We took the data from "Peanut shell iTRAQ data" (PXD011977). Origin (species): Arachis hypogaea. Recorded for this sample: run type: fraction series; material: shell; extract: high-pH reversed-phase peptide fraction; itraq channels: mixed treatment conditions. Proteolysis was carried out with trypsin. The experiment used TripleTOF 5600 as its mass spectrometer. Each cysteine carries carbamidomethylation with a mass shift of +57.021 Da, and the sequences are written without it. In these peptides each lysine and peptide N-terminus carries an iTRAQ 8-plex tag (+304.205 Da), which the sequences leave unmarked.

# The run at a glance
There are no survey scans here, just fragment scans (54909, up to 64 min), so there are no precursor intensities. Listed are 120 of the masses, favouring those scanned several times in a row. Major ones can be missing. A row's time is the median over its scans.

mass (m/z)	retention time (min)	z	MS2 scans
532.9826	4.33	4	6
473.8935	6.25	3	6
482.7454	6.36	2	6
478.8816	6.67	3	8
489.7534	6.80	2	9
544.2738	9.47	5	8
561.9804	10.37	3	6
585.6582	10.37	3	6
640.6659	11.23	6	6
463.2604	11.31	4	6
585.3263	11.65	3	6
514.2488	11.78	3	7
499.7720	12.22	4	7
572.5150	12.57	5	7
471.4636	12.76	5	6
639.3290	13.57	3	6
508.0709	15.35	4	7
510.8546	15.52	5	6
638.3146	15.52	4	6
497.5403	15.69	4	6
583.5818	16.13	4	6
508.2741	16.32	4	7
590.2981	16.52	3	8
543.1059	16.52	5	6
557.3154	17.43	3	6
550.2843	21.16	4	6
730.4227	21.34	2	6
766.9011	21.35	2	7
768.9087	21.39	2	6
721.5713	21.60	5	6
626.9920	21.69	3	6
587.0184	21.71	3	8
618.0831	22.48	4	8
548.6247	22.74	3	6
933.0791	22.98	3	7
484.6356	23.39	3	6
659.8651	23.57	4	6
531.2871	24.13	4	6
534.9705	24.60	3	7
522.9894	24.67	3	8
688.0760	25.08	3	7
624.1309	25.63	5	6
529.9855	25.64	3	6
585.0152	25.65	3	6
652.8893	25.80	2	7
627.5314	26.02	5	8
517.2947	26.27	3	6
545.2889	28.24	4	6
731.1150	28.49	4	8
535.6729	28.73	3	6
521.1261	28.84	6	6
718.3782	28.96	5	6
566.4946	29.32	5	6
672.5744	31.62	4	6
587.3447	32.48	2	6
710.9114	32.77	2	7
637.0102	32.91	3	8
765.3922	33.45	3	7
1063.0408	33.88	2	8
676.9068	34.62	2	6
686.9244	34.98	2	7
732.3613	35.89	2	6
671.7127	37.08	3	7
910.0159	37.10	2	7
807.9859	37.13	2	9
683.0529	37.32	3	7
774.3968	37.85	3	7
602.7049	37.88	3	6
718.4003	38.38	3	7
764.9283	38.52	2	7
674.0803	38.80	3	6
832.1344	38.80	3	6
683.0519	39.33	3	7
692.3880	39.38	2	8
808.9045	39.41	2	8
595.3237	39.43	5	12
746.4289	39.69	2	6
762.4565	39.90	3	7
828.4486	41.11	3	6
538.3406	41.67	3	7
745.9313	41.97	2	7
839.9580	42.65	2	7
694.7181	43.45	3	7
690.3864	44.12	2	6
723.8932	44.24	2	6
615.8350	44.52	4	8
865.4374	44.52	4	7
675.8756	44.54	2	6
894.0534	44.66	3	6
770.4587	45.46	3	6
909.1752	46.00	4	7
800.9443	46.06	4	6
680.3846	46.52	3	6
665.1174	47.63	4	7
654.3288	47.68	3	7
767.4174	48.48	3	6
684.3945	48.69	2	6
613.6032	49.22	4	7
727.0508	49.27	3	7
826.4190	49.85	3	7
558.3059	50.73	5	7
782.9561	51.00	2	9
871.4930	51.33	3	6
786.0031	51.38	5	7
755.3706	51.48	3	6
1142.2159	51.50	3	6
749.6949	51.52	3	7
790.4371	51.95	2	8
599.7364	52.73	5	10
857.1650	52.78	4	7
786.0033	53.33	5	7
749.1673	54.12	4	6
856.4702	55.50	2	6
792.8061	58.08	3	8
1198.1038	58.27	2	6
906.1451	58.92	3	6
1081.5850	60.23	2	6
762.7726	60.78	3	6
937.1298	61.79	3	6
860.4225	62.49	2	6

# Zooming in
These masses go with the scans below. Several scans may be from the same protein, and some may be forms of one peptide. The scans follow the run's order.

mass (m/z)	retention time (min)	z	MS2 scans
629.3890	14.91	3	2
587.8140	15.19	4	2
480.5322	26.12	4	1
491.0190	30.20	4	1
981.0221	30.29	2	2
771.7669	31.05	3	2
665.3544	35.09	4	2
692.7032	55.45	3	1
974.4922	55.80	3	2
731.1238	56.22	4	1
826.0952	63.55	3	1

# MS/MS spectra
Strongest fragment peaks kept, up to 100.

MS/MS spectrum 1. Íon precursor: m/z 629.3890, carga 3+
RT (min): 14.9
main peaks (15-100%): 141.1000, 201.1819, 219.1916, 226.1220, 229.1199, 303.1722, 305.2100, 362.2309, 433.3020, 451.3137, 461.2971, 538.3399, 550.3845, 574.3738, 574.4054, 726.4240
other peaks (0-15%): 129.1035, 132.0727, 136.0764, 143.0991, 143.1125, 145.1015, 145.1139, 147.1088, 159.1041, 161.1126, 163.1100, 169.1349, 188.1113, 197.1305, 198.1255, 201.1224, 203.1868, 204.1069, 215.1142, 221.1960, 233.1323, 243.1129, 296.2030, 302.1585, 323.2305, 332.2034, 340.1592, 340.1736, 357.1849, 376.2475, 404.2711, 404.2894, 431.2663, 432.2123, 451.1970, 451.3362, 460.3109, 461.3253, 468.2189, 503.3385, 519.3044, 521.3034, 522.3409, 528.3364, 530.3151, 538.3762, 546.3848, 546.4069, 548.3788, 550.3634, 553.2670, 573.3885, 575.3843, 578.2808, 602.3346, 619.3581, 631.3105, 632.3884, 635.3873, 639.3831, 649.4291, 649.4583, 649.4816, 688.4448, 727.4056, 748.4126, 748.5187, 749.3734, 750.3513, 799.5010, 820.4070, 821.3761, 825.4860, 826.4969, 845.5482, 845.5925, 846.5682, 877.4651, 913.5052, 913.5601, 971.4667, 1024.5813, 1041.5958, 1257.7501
Sequence: GVLPQNQPVVVK
Chance of being right: 0.99
Assignments: 461.2971 -> b2, 362.2309 -> b1, 451.3137 -> y1, 550.3845 -> y2, 433.3020 -> a2, 305.2100 -> intact tag, 799.5010 -> b5, 649.4583 -> y3, 845.5925 -> y5, 468.2189 -> PQNQ internal, 546.3848 -> a3, 340.1592 -> PQN internal, 1041.5958 -> b7, 1024.5813 -> b7-NH3, 748.5187 -> y4

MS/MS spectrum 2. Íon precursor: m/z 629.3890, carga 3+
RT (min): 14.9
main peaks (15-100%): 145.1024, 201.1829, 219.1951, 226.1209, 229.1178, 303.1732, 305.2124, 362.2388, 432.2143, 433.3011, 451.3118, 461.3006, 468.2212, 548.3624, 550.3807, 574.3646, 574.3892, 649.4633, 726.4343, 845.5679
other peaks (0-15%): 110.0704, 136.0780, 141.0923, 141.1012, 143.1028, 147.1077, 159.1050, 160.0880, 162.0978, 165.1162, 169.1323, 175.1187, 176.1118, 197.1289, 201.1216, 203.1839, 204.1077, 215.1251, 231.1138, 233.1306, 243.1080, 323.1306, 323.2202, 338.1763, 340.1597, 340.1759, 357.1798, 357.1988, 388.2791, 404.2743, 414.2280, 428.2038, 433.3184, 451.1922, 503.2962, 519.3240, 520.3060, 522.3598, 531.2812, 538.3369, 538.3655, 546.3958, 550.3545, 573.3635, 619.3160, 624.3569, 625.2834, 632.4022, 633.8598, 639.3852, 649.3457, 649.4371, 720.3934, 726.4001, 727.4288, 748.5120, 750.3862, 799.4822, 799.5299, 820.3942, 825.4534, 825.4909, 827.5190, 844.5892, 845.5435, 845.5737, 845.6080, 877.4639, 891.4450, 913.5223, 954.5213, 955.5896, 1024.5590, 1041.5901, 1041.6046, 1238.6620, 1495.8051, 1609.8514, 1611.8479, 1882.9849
Same precursor as scan 1 and at about the same time. Shared peaks include scan 1's b2, b5, b7, y1, y2, y3, y4 and y5.
Sequence: GVLPQNQPVVVK
Chance of being right: 0.99
Assignments: 574.3892 -> b3, 461.3006 -> b2, 451.3118 -> y1, 362.2388 -> b1, 550.3807 -> y2, 433.3011 -> a2, 649.4633 -> y3, 305.2124 -> intact tag, 468.2212 -> PQNQ internal, 546.3958 -> a3, 799.4822 -> b5, 340.1597 -> PQN internal, 1041.6046 -> b7, 748.5120 -> y4, 1024.5590 -> b7-NH3, 845.5737 -> y5

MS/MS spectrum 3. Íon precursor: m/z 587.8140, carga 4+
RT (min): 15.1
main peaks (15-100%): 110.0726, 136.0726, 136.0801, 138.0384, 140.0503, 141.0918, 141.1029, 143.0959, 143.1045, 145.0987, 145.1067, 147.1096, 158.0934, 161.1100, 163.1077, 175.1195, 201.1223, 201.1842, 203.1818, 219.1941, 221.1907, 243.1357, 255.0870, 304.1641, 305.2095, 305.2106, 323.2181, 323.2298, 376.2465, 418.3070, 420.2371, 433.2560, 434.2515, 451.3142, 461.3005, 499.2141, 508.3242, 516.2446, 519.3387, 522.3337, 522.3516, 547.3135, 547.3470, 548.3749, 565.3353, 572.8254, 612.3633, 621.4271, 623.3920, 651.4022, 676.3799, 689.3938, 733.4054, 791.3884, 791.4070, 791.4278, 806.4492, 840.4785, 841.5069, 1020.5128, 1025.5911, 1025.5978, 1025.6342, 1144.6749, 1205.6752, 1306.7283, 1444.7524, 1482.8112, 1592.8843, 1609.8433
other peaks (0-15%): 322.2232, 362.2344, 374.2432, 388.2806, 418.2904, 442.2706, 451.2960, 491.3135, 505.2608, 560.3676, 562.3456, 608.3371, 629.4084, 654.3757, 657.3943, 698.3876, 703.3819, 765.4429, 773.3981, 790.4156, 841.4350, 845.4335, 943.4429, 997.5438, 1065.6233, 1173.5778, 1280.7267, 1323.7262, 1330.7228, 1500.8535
Sequence: EIEDLDNAPVKPDER
Chance of being right: 0.99
Assignments: 434.2515 -> b1, 304.1641 -> y2, 516.2446 -> y4, 1144.6749 -> y7, 676.3799 -> b3, 572.8254 -> y7++, 791.4070 -> b4, 175.1195 -> y1, 305.2106 -> intact tag, 1444.7524 -> y10, 547.3470 -> b2, 499.2141 -> y4-NH3, 158.0934 -> y1-NH3, 519.3387 -> a2, 773.3981 -> b4-H2O

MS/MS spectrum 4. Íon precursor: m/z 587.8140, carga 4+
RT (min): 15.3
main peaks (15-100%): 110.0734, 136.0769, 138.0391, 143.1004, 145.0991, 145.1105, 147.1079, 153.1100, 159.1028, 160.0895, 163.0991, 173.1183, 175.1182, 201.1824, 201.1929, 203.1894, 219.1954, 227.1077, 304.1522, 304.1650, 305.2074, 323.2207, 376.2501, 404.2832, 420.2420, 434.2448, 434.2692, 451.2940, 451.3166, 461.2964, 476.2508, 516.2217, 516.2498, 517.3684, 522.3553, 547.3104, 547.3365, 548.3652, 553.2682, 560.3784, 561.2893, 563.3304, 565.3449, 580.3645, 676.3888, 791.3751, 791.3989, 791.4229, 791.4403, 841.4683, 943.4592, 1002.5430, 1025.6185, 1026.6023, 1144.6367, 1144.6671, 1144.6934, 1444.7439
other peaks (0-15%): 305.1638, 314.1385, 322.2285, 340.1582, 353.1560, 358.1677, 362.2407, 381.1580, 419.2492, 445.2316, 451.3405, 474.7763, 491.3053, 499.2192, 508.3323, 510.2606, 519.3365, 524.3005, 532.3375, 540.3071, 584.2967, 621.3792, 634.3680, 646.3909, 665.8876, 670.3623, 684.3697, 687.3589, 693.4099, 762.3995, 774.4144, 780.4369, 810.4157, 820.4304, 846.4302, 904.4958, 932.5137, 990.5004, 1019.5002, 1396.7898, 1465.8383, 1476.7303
The same precursor as scan 3 and at about the same time. The peaks in common include that scan's b2, b3, b4, y1, y2, y4, y7 and y10.
Sequence: EIEDLDNAPVKPDER
Chance of being right: 0.99
Assignments: 304.1650 -> y2, 1144.6671 -> y7, 175.1182 -> y1, 791.3989 -> b4, 547.3365 -> b2, 516.2498 -> y4, 1444.7439 -> y10, 676.3888 -> b3, 1019.5002 -> b6, 904.4958 -> b5, 524.3005 -> y6++, 519.3365 -> a2, 474.7763 -> y5++, 499.2192 -> y4-NH3

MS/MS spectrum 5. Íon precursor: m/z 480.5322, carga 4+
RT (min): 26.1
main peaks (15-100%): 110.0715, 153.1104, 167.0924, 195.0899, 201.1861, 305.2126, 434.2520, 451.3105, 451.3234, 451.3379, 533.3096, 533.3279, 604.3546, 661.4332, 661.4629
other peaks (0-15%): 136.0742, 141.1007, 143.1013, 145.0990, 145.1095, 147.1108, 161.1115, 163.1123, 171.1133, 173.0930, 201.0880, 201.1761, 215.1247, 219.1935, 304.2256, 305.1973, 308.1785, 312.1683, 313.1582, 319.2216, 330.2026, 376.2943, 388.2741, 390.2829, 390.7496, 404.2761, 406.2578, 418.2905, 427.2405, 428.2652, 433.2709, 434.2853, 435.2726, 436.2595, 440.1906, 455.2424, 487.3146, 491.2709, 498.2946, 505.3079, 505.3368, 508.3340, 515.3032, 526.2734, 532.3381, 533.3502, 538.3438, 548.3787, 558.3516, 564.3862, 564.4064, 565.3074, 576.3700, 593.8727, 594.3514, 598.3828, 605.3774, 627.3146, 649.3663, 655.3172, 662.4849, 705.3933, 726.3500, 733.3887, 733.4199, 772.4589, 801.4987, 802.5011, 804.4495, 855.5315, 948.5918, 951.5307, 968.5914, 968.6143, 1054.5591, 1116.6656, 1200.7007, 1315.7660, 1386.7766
Sequence: EVAEAFLGHPIK
Chance of being right: 0.99
Assignments: 434.2520 -> b1, 110.0715 -> H immonium, 533.3279 -> b2, 661.4629 -> y3, 305.2126 -> intact tag, 604.3546 -> b3, 451.3234 -> y1, 434.2853 -> y1-NH3, 505.3368 -> a2, 406.2578 -> a1, 855.5315 -> y5, 968.6143 -> y6, 1315.7660 -> y9, 564.4064 -> y2, 558.3516 -> y7++, 576.3700 -> a3, 951.5307 -> b6, 733.4199 -> b4, 428.2652 -> y5++, 593.8727 -> y8++, 515.3032 -> b2-H2O, 455.2424 -> FLGH internal, 804.4495 -> b5

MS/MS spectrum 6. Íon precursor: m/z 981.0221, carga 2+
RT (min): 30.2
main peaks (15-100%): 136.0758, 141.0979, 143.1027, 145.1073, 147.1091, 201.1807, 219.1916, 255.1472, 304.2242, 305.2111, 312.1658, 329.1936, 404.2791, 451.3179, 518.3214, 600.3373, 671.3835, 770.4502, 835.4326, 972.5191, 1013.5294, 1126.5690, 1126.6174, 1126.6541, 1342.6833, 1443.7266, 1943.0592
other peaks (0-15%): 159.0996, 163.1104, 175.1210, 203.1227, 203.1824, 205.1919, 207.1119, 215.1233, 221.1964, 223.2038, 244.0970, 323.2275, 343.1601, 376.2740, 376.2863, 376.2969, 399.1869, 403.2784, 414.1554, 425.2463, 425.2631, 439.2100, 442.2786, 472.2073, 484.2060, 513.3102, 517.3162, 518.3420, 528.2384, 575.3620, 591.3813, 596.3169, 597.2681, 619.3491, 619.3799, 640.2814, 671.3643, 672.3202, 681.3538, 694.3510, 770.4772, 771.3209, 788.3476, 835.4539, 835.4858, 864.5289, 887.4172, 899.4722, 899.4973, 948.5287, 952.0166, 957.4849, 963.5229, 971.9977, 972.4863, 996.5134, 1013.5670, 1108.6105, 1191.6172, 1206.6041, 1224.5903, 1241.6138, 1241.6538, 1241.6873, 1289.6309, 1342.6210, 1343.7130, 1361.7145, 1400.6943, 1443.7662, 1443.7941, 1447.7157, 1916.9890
Sequence: VNTTDLNEVASAIGPR
Chance of being right: 0.99
Assignments: 404.2791 -> b1, 1126.6174 -> y11, 312.1658 -> y3-NH3, 305.2111 -> intact tag, 1013.5294 -> y10, 1342.6833 -> y13, 518.3214 -> b2, 329.1936 -> y3, 770.4502 -> y8, 255.1472 -> y2-NH3, 972.5191 -> p-NH3++, 600.3373 -> y6, 1443.7266 -> y14, 671.3835 -> y7, 835.4539 -> b5, 899.4973 -> y9, 619.3799 -> b3, 175.1210 -> y1, 442.2786 -> y4, 1191.6172 -> b8, 1343.7130 -> b10-H2O, 996.5134 -> y10-NH3, 513.3102 -> y5, 425.2463 -> y4-NH3, 948.5287 -> b6, 343.1601 -> DLN internal, 1241.6538 -> y12, 1108.6105 -> y11-H2O, 591.3813 -> a3, 376.2863 -> a1, 1361.7145 -> b10

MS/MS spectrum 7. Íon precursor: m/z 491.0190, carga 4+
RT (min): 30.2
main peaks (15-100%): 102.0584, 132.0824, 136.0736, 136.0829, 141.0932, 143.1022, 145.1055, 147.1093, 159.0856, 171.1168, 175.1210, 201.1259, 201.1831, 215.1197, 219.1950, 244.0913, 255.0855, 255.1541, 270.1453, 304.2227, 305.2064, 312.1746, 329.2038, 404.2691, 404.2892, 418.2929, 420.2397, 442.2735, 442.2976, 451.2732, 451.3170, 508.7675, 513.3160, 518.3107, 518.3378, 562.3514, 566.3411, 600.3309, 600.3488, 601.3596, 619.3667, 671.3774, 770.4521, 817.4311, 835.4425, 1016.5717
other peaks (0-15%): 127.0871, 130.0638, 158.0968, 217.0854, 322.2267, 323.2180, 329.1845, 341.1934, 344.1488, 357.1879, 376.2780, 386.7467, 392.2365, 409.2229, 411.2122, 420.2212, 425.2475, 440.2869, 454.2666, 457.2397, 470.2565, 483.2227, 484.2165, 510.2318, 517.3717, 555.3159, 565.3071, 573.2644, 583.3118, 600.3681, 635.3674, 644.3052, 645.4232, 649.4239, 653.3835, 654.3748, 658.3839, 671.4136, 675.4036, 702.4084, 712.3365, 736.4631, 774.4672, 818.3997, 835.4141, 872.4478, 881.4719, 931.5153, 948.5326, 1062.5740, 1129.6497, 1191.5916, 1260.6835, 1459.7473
Same neutral mass as scan 6, in a different charge state and at about the same time. Shared peaks include scan 6's b5, b6, y1, y4, y5, y6, y7 and y8.
Sequence: VNTTDLNEVASAIGPR
Chance of being right: 0.99
Assignments: 671.3774 -> y7, 442.2735 -> y4, 835.4425 -> b5, 175.1210 -> y1, 817.4311 -> b5-H2O, 600.3488 -> y6, 601.3596 -> b3-H2O, 513.3160 -> y5, 770.4521 -> y8, 619.3667 -> b3, 948.5326 -> b6, 425.2475 -> y4-NH3, 583.3118 -> y6-NH3, 653.3835 -> y7-H2O, 702.4084 -> b4-H2O, 881.4719 -> y9-H2O, 931.5153 -> b6-NH3, 1062.5740 -> b7

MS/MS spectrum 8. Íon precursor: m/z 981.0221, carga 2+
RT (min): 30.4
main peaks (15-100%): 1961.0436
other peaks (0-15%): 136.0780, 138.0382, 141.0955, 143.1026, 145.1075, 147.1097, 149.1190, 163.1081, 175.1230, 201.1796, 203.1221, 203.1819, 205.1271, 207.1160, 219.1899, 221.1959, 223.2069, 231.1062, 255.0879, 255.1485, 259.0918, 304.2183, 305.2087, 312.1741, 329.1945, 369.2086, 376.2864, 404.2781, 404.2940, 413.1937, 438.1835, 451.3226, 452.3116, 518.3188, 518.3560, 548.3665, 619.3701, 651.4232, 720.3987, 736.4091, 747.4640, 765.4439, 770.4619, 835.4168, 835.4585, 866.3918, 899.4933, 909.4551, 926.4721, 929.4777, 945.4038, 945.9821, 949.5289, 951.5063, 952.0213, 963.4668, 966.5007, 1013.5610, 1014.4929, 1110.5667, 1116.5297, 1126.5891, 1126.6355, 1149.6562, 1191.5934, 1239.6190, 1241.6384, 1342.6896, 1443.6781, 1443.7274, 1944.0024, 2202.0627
The same precursor as scan 6 and at about the same time. Recurring here: that scan's b8, y3, y8, y9, y11, y12, y13 and y14.
Sequence: VNTTDLNEVASAIGPR
Chance of being right: 0.99
Assignments: 1961.0436 -> p, 404.2781 -> b1, 1126.6355 -> y11, 835.4585 -> b5, 305.2087 -> intact tag, 770.4619 -> y8, 518.3188 -> b2, 376.2864 -> a1, 329.1945 -> y3, 1191.5934 -> b8, 1443.7274 -> y14, 1241.6384 -> y12, 1342.6896 -> y13, 619.3701 -> b3, 899.4933 -> y9, 255.1485 -> y2-NH3

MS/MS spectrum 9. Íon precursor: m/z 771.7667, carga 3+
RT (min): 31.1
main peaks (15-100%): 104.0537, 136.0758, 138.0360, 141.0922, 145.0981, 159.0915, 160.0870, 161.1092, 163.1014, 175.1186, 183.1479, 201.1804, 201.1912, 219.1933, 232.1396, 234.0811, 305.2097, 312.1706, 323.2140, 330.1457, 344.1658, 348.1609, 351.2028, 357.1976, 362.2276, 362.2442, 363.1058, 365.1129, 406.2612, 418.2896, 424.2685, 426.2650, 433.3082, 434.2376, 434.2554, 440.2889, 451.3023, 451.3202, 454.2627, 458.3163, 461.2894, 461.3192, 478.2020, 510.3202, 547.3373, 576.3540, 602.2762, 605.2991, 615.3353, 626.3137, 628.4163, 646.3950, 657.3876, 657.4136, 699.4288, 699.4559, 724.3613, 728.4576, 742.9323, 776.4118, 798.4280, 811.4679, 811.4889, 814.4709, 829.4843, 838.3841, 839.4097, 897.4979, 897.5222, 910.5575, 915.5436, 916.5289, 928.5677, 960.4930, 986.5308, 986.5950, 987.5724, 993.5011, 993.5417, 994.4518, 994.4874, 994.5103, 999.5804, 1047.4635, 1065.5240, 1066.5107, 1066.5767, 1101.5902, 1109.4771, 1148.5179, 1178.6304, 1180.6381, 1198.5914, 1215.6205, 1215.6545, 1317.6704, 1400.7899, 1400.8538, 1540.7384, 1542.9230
Sequence: GVPVATVAVNN[Deamidated]ATN[Deamidated]AGLLAVR
Chance of being right: 0.80
Other possibilities: GVPVATVAVN[Deamidated]NATN[Deamidated]AGLLAVR, 0.10
Assignments, assuming the first: 699.4559 -> y7, 175.1186 -> y1, 811.4889 -> b6-H2O, 305.2097 -> intact tag, 362.2276 -> b1, 433.3082 -> a2, 628.4163 -> y6, 1215.6205 -> y12, 657.4136 -> b4, 728.4576 -> b5, 1101.5902 -> y11, 915.5436 -> y9, 897.5222 -> y9-H2O, 910.5575 -> b7-H2O, 458.3163 -> y4, 928.5677 -> b7, 1198.5914 -> y12-NH3, 814.4709 -> y8

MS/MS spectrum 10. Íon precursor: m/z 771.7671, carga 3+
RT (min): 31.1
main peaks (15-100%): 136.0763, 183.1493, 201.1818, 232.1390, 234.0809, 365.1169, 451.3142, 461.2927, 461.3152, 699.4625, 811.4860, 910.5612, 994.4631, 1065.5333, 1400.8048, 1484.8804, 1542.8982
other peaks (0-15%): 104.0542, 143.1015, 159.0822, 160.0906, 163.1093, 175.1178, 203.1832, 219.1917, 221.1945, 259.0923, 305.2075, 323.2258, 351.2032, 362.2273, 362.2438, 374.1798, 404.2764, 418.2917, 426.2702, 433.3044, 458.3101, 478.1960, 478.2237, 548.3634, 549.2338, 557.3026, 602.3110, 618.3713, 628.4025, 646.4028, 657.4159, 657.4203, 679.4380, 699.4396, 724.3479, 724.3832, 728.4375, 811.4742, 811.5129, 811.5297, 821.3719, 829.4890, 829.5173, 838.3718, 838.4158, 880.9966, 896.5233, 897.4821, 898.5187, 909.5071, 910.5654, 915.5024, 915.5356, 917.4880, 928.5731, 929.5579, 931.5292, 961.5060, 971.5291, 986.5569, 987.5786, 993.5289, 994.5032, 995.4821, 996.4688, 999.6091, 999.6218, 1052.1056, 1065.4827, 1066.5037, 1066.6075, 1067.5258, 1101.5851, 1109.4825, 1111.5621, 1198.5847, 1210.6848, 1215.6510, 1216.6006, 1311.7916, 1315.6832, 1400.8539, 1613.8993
Sequence: GVPVATVAVNN[Deamidated]ATN[Deamidated]AGLLAVR
Chance of being right: 0.90
Other possibilities: GVPVATVAVN[Deamidated]NATN[Deamidated]AGLLAVR, 0.05
Assignments, assuming the first: 699.4625 -> y7, 811.4860 -> b6-H2O, 175.1178 -> y1, 1215.6510 -> y12, 928.5731 -> b7, 829.5173 -> b6, 362.2273 -> b1, 915.5356 -> y9, 433.3044 -> a2, 986.5569 -> y10, 1198.5847 -> y12-NH3, 458.3101 -> y4, 910.5654 -> b7-H2O, 1101.5851 -> y11, 999.6091 -> b8, 657.4203 -> b4, 628.4025 -> y6

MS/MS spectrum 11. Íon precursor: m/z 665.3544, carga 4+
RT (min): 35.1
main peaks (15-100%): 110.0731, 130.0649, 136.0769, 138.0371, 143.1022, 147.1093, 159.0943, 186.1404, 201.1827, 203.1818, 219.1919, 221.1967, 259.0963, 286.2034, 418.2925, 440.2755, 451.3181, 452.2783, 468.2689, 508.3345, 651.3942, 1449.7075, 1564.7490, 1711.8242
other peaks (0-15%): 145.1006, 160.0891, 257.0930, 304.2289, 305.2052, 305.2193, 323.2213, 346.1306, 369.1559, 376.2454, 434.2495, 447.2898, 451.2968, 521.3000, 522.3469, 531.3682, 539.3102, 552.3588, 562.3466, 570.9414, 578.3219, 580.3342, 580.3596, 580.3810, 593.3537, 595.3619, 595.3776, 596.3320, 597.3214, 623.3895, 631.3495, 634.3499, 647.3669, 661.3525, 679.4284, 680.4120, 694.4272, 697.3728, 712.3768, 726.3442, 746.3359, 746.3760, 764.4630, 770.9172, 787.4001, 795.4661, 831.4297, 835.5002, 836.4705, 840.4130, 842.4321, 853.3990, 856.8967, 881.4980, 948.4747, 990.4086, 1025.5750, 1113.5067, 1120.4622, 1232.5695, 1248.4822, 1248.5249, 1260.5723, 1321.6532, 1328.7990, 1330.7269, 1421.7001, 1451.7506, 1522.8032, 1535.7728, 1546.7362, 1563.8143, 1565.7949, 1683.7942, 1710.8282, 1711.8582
Sequence: FEWIRCYLMTRFAEK
Chance of being right: 0.30
Assignments: 451.3181 -> y1, 159.0943 -> W immonium, 136.0769 -> Y immonium, 452.2783 -> b1, 651.3942 -> y3, 580.3596 -> y2, 631.3495 -> y12+++, 562.3466 -> y2-H2O

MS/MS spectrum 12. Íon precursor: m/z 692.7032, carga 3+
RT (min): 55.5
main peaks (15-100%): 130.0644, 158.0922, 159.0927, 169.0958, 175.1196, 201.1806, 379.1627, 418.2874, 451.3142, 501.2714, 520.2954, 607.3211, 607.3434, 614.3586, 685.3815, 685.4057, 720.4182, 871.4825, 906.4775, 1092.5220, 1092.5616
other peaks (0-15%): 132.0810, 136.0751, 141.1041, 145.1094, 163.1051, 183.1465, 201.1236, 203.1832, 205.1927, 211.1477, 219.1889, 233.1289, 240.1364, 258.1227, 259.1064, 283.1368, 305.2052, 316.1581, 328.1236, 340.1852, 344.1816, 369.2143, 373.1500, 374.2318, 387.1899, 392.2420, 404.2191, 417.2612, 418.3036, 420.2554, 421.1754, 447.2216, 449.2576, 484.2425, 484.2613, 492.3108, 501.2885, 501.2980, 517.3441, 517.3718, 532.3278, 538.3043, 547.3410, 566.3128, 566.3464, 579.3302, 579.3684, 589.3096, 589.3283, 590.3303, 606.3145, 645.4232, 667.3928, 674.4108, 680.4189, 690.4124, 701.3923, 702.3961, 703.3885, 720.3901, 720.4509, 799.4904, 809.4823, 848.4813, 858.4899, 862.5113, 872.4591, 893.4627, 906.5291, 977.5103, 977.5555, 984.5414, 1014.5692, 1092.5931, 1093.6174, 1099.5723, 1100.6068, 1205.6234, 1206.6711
Sequence: SGASLWADLWAIPAASR
Chance of being right: 0.99
Assignments: 159.0927 -> W immonium, 501.2714 -> y5, 720.4182 -> b5, 685.4057 -> y7, 614.3586 -> y6, 1092.5616 -> b8, 175.1196 -> y1, 871.4825 -> y8, 906.4775 -> b6, 520.2954 -> b3, 158.0922 -> y1-NH3, 607.3434 -> b4, 702.3961 -> b5-H2O, 392.2420 -> b1, 492.3108 -> a3, 373.1500 -> WAD internal, 484.2425 -> y5-NH3, 1205.6234 -> b9, 484.2613 -> y9-NH3++, 589.3283 -> b4-H2O, 449.2576 -> b2, 387.1899 -> y4-NH3, 977.5103 -> b7, 1099.5723 -> y10, 404.2191 -> y4, 667.3928 -> y7-H2O, 316.1581 -> y3-NH3, 984.5414 -> y9

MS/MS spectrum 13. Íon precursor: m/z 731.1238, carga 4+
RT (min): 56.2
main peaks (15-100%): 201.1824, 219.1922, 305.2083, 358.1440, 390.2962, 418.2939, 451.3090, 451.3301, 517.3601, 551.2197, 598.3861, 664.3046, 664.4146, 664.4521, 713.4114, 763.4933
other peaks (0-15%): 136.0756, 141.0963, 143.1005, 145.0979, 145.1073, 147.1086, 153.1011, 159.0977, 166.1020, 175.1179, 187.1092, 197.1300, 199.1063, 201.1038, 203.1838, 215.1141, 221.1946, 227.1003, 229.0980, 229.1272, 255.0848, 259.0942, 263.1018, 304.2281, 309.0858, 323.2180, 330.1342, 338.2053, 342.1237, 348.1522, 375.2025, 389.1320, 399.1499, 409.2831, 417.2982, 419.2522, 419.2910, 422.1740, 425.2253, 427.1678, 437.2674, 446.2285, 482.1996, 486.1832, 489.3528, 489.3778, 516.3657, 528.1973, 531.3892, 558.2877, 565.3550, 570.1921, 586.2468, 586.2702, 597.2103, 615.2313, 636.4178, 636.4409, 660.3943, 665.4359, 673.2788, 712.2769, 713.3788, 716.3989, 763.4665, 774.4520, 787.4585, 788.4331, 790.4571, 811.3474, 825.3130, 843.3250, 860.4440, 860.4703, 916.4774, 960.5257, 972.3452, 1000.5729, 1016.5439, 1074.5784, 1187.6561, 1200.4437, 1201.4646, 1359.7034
Sequence: LVFVPEDGESPMELDVFDFK
Chance of being right: 0.90
Assignments: 418.2939 -> b1, 517.3601 -> b2, 451.3090 -> y1, 763.4933 -> b4, 598.3861 -> y2, 305.2083 -> intact tag, 358.1440 -> PME internal, 390.2962 -> a1, 713.4114 -> y3, 860.4703 -> y4, 399.1499 -> PEDG internal, 636.4409 -> a3, 586.2468 -> PMELD internal, 1074.5784 -> y6, 1359.7034 -> b10-H2O, 489.3778 -> a2, 1187.6561 -> y7

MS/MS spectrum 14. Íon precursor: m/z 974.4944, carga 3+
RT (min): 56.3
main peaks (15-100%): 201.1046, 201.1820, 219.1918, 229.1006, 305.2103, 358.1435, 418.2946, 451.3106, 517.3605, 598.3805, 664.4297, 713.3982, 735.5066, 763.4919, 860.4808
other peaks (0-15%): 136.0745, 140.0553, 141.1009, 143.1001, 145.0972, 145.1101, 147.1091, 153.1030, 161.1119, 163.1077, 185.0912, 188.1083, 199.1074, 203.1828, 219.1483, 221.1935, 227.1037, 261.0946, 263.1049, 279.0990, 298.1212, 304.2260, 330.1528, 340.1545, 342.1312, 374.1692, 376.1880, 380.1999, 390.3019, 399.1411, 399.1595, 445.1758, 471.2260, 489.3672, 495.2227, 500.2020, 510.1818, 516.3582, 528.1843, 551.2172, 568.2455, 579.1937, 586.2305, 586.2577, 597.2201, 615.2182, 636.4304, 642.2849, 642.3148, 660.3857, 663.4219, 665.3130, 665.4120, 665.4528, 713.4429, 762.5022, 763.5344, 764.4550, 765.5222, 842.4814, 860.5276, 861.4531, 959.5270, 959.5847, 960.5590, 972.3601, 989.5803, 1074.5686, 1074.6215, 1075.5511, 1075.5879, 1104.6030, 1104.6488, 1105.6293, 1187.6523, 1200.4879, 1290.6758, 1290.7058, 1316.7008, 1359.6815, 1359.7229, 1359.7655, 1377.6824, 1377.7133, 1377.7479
The same neutral mass as scan 13, at another charge and at about the same time. The peaks in common include that scan's b2, b4, y1, y2, y3, y4, y6 and y7.
Sequence: LVFVPEDGESPMELDVFDFK
Chance of being right: 0.99
Assignments: 763.4919 -> b4, 664.4297 -> b3, 418.2946 -> b1, 517.3605 -> b2, 860.4808 -> y4, 598.3805 -> y2, 451.3106 -> y1, 229.1006 -> PM internal, 713.3982 -> y3, 201.1046 -> PM-CO internal, 305.2103 -> intact tag, 1074.5686 -> y6, 636.4304 -> a3, 615.2182 -> PEDGES internal, 1377.7133 -> b10, 1187.6523 -> y7, 1359.7229 -> b10-H2O, 489.3672 -> a2, 390.3019 -> a1, 471.2260 -> PMEL internal, 959.5270 -> y5, 1290.6758 -> b9, 1316.7008 -> y8, 1104.6030 -> b7, 185.0912 -> SP internal, 989.5803 -> b6, 374.1692 -> MEL internal, 842.4814 -> y4-H2O

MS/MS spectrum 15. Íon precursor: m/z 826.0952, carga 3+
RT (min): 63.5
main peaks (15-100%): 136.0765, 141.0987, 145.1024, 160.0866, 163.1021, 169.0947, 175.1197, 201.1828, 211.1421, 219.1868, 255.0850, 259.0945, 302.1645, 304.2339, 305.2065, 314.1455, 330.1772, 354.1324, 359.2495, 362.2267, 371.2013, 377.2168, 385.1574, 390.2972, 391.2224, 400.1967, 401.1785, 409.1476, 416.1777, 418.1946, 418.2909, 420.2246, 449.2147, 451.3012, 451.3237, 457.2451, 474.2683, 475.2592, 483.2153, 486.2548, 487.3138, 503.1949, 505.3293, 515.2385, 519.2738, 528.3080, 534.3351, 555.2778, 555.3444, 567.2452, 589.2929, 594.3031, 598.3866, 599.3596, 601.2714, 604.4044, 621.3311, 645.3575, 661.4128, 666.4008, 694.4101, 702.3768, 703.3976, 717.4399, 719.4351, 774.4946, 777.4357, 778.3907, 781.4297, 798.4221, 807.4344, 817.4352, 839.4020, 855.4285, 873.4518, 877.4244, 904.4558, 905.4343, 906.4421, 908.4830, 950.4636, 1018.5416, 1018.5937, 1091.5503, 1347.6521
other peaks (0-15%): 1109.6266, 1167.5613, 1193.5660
Sequence: ISVGIEDVNDLISDLDN[Deamidated]ALR
Chance of being right: 0.70
Assignments: 418.2909 -> b1, 661.4128 -> b4, 474.2683 -> y4, 175.1197 -> y1, 774.4946 -> b5, 702.3768 -> y6, 589.2929 -> y5, 505.3293 -> b2, 487.3138 -> b2-H2O, 604.4044 -> b3, 390.2972 -> a1, 400.1967 -> y7-H2O++, 457.2451 -> y4-NH3, 778.3907 -> y14-H2O++

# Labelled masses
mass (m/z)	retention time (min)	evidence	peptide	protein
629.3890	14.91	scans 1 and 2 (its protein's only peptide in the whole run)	GVLPQNQPVVVK	Large ribosomal subunit protein uL15/eL18 domain-containing protein (A0A445AKD9) (rests on one peptide)
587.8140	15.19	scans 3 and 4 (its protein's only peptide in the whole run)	EIEDLDNAPVKPDER	XS domain-containing protein (A0A445BGB6) (rests on one peptide)
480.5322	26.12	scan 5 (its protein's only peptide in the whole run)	EVAEAFLGHPIK	Heat shock 70 kDa protein (A0A445EN20) (rests on one peptide)
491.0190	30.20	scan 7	VNTTDLNEVASAIGPR	Cystathionine beta-lyase, chloroplastic (A0A445CM19)
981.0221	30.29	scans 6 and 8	VNTTDLNEVASAIGPR	Cystathionine beta-lyase, chloroplastic (A0A445CM19)
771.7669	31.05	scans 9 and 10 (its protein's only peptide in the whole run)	GVPVATVAVNN[Deamidated]ATN[Deamidated]AGLLAVR (site uncertain)	phosphoribosylaminoimidazole carboxylase (A0A444XNG7) (rests on one peptide)
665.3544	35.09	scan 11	FEWIRCYLMTRFAEK (only a guess)	-
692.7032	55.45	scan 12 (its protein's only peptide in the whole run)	SGASLWADLWAIPAASR	Uncharacterized protein (A0A444WWA2) (rests on one peptide)
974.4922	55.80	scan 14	LVFVPEDGESPMELDVFDFK	Isocitrate dehydrogenase [NADP] (A0A444YZ62)
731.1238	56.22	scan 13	LVFVPEDGESPMELDVFDFK	Isocitrate dehydrogenase [NADP] (A0A444YZ62)
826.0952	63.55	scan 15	ISVGIEDVNDLISDLDN[Deamidated]ALR (uncertain)	Cystathionine beta-lyase, chloroplastic (A0A445CM19), if the peptide is right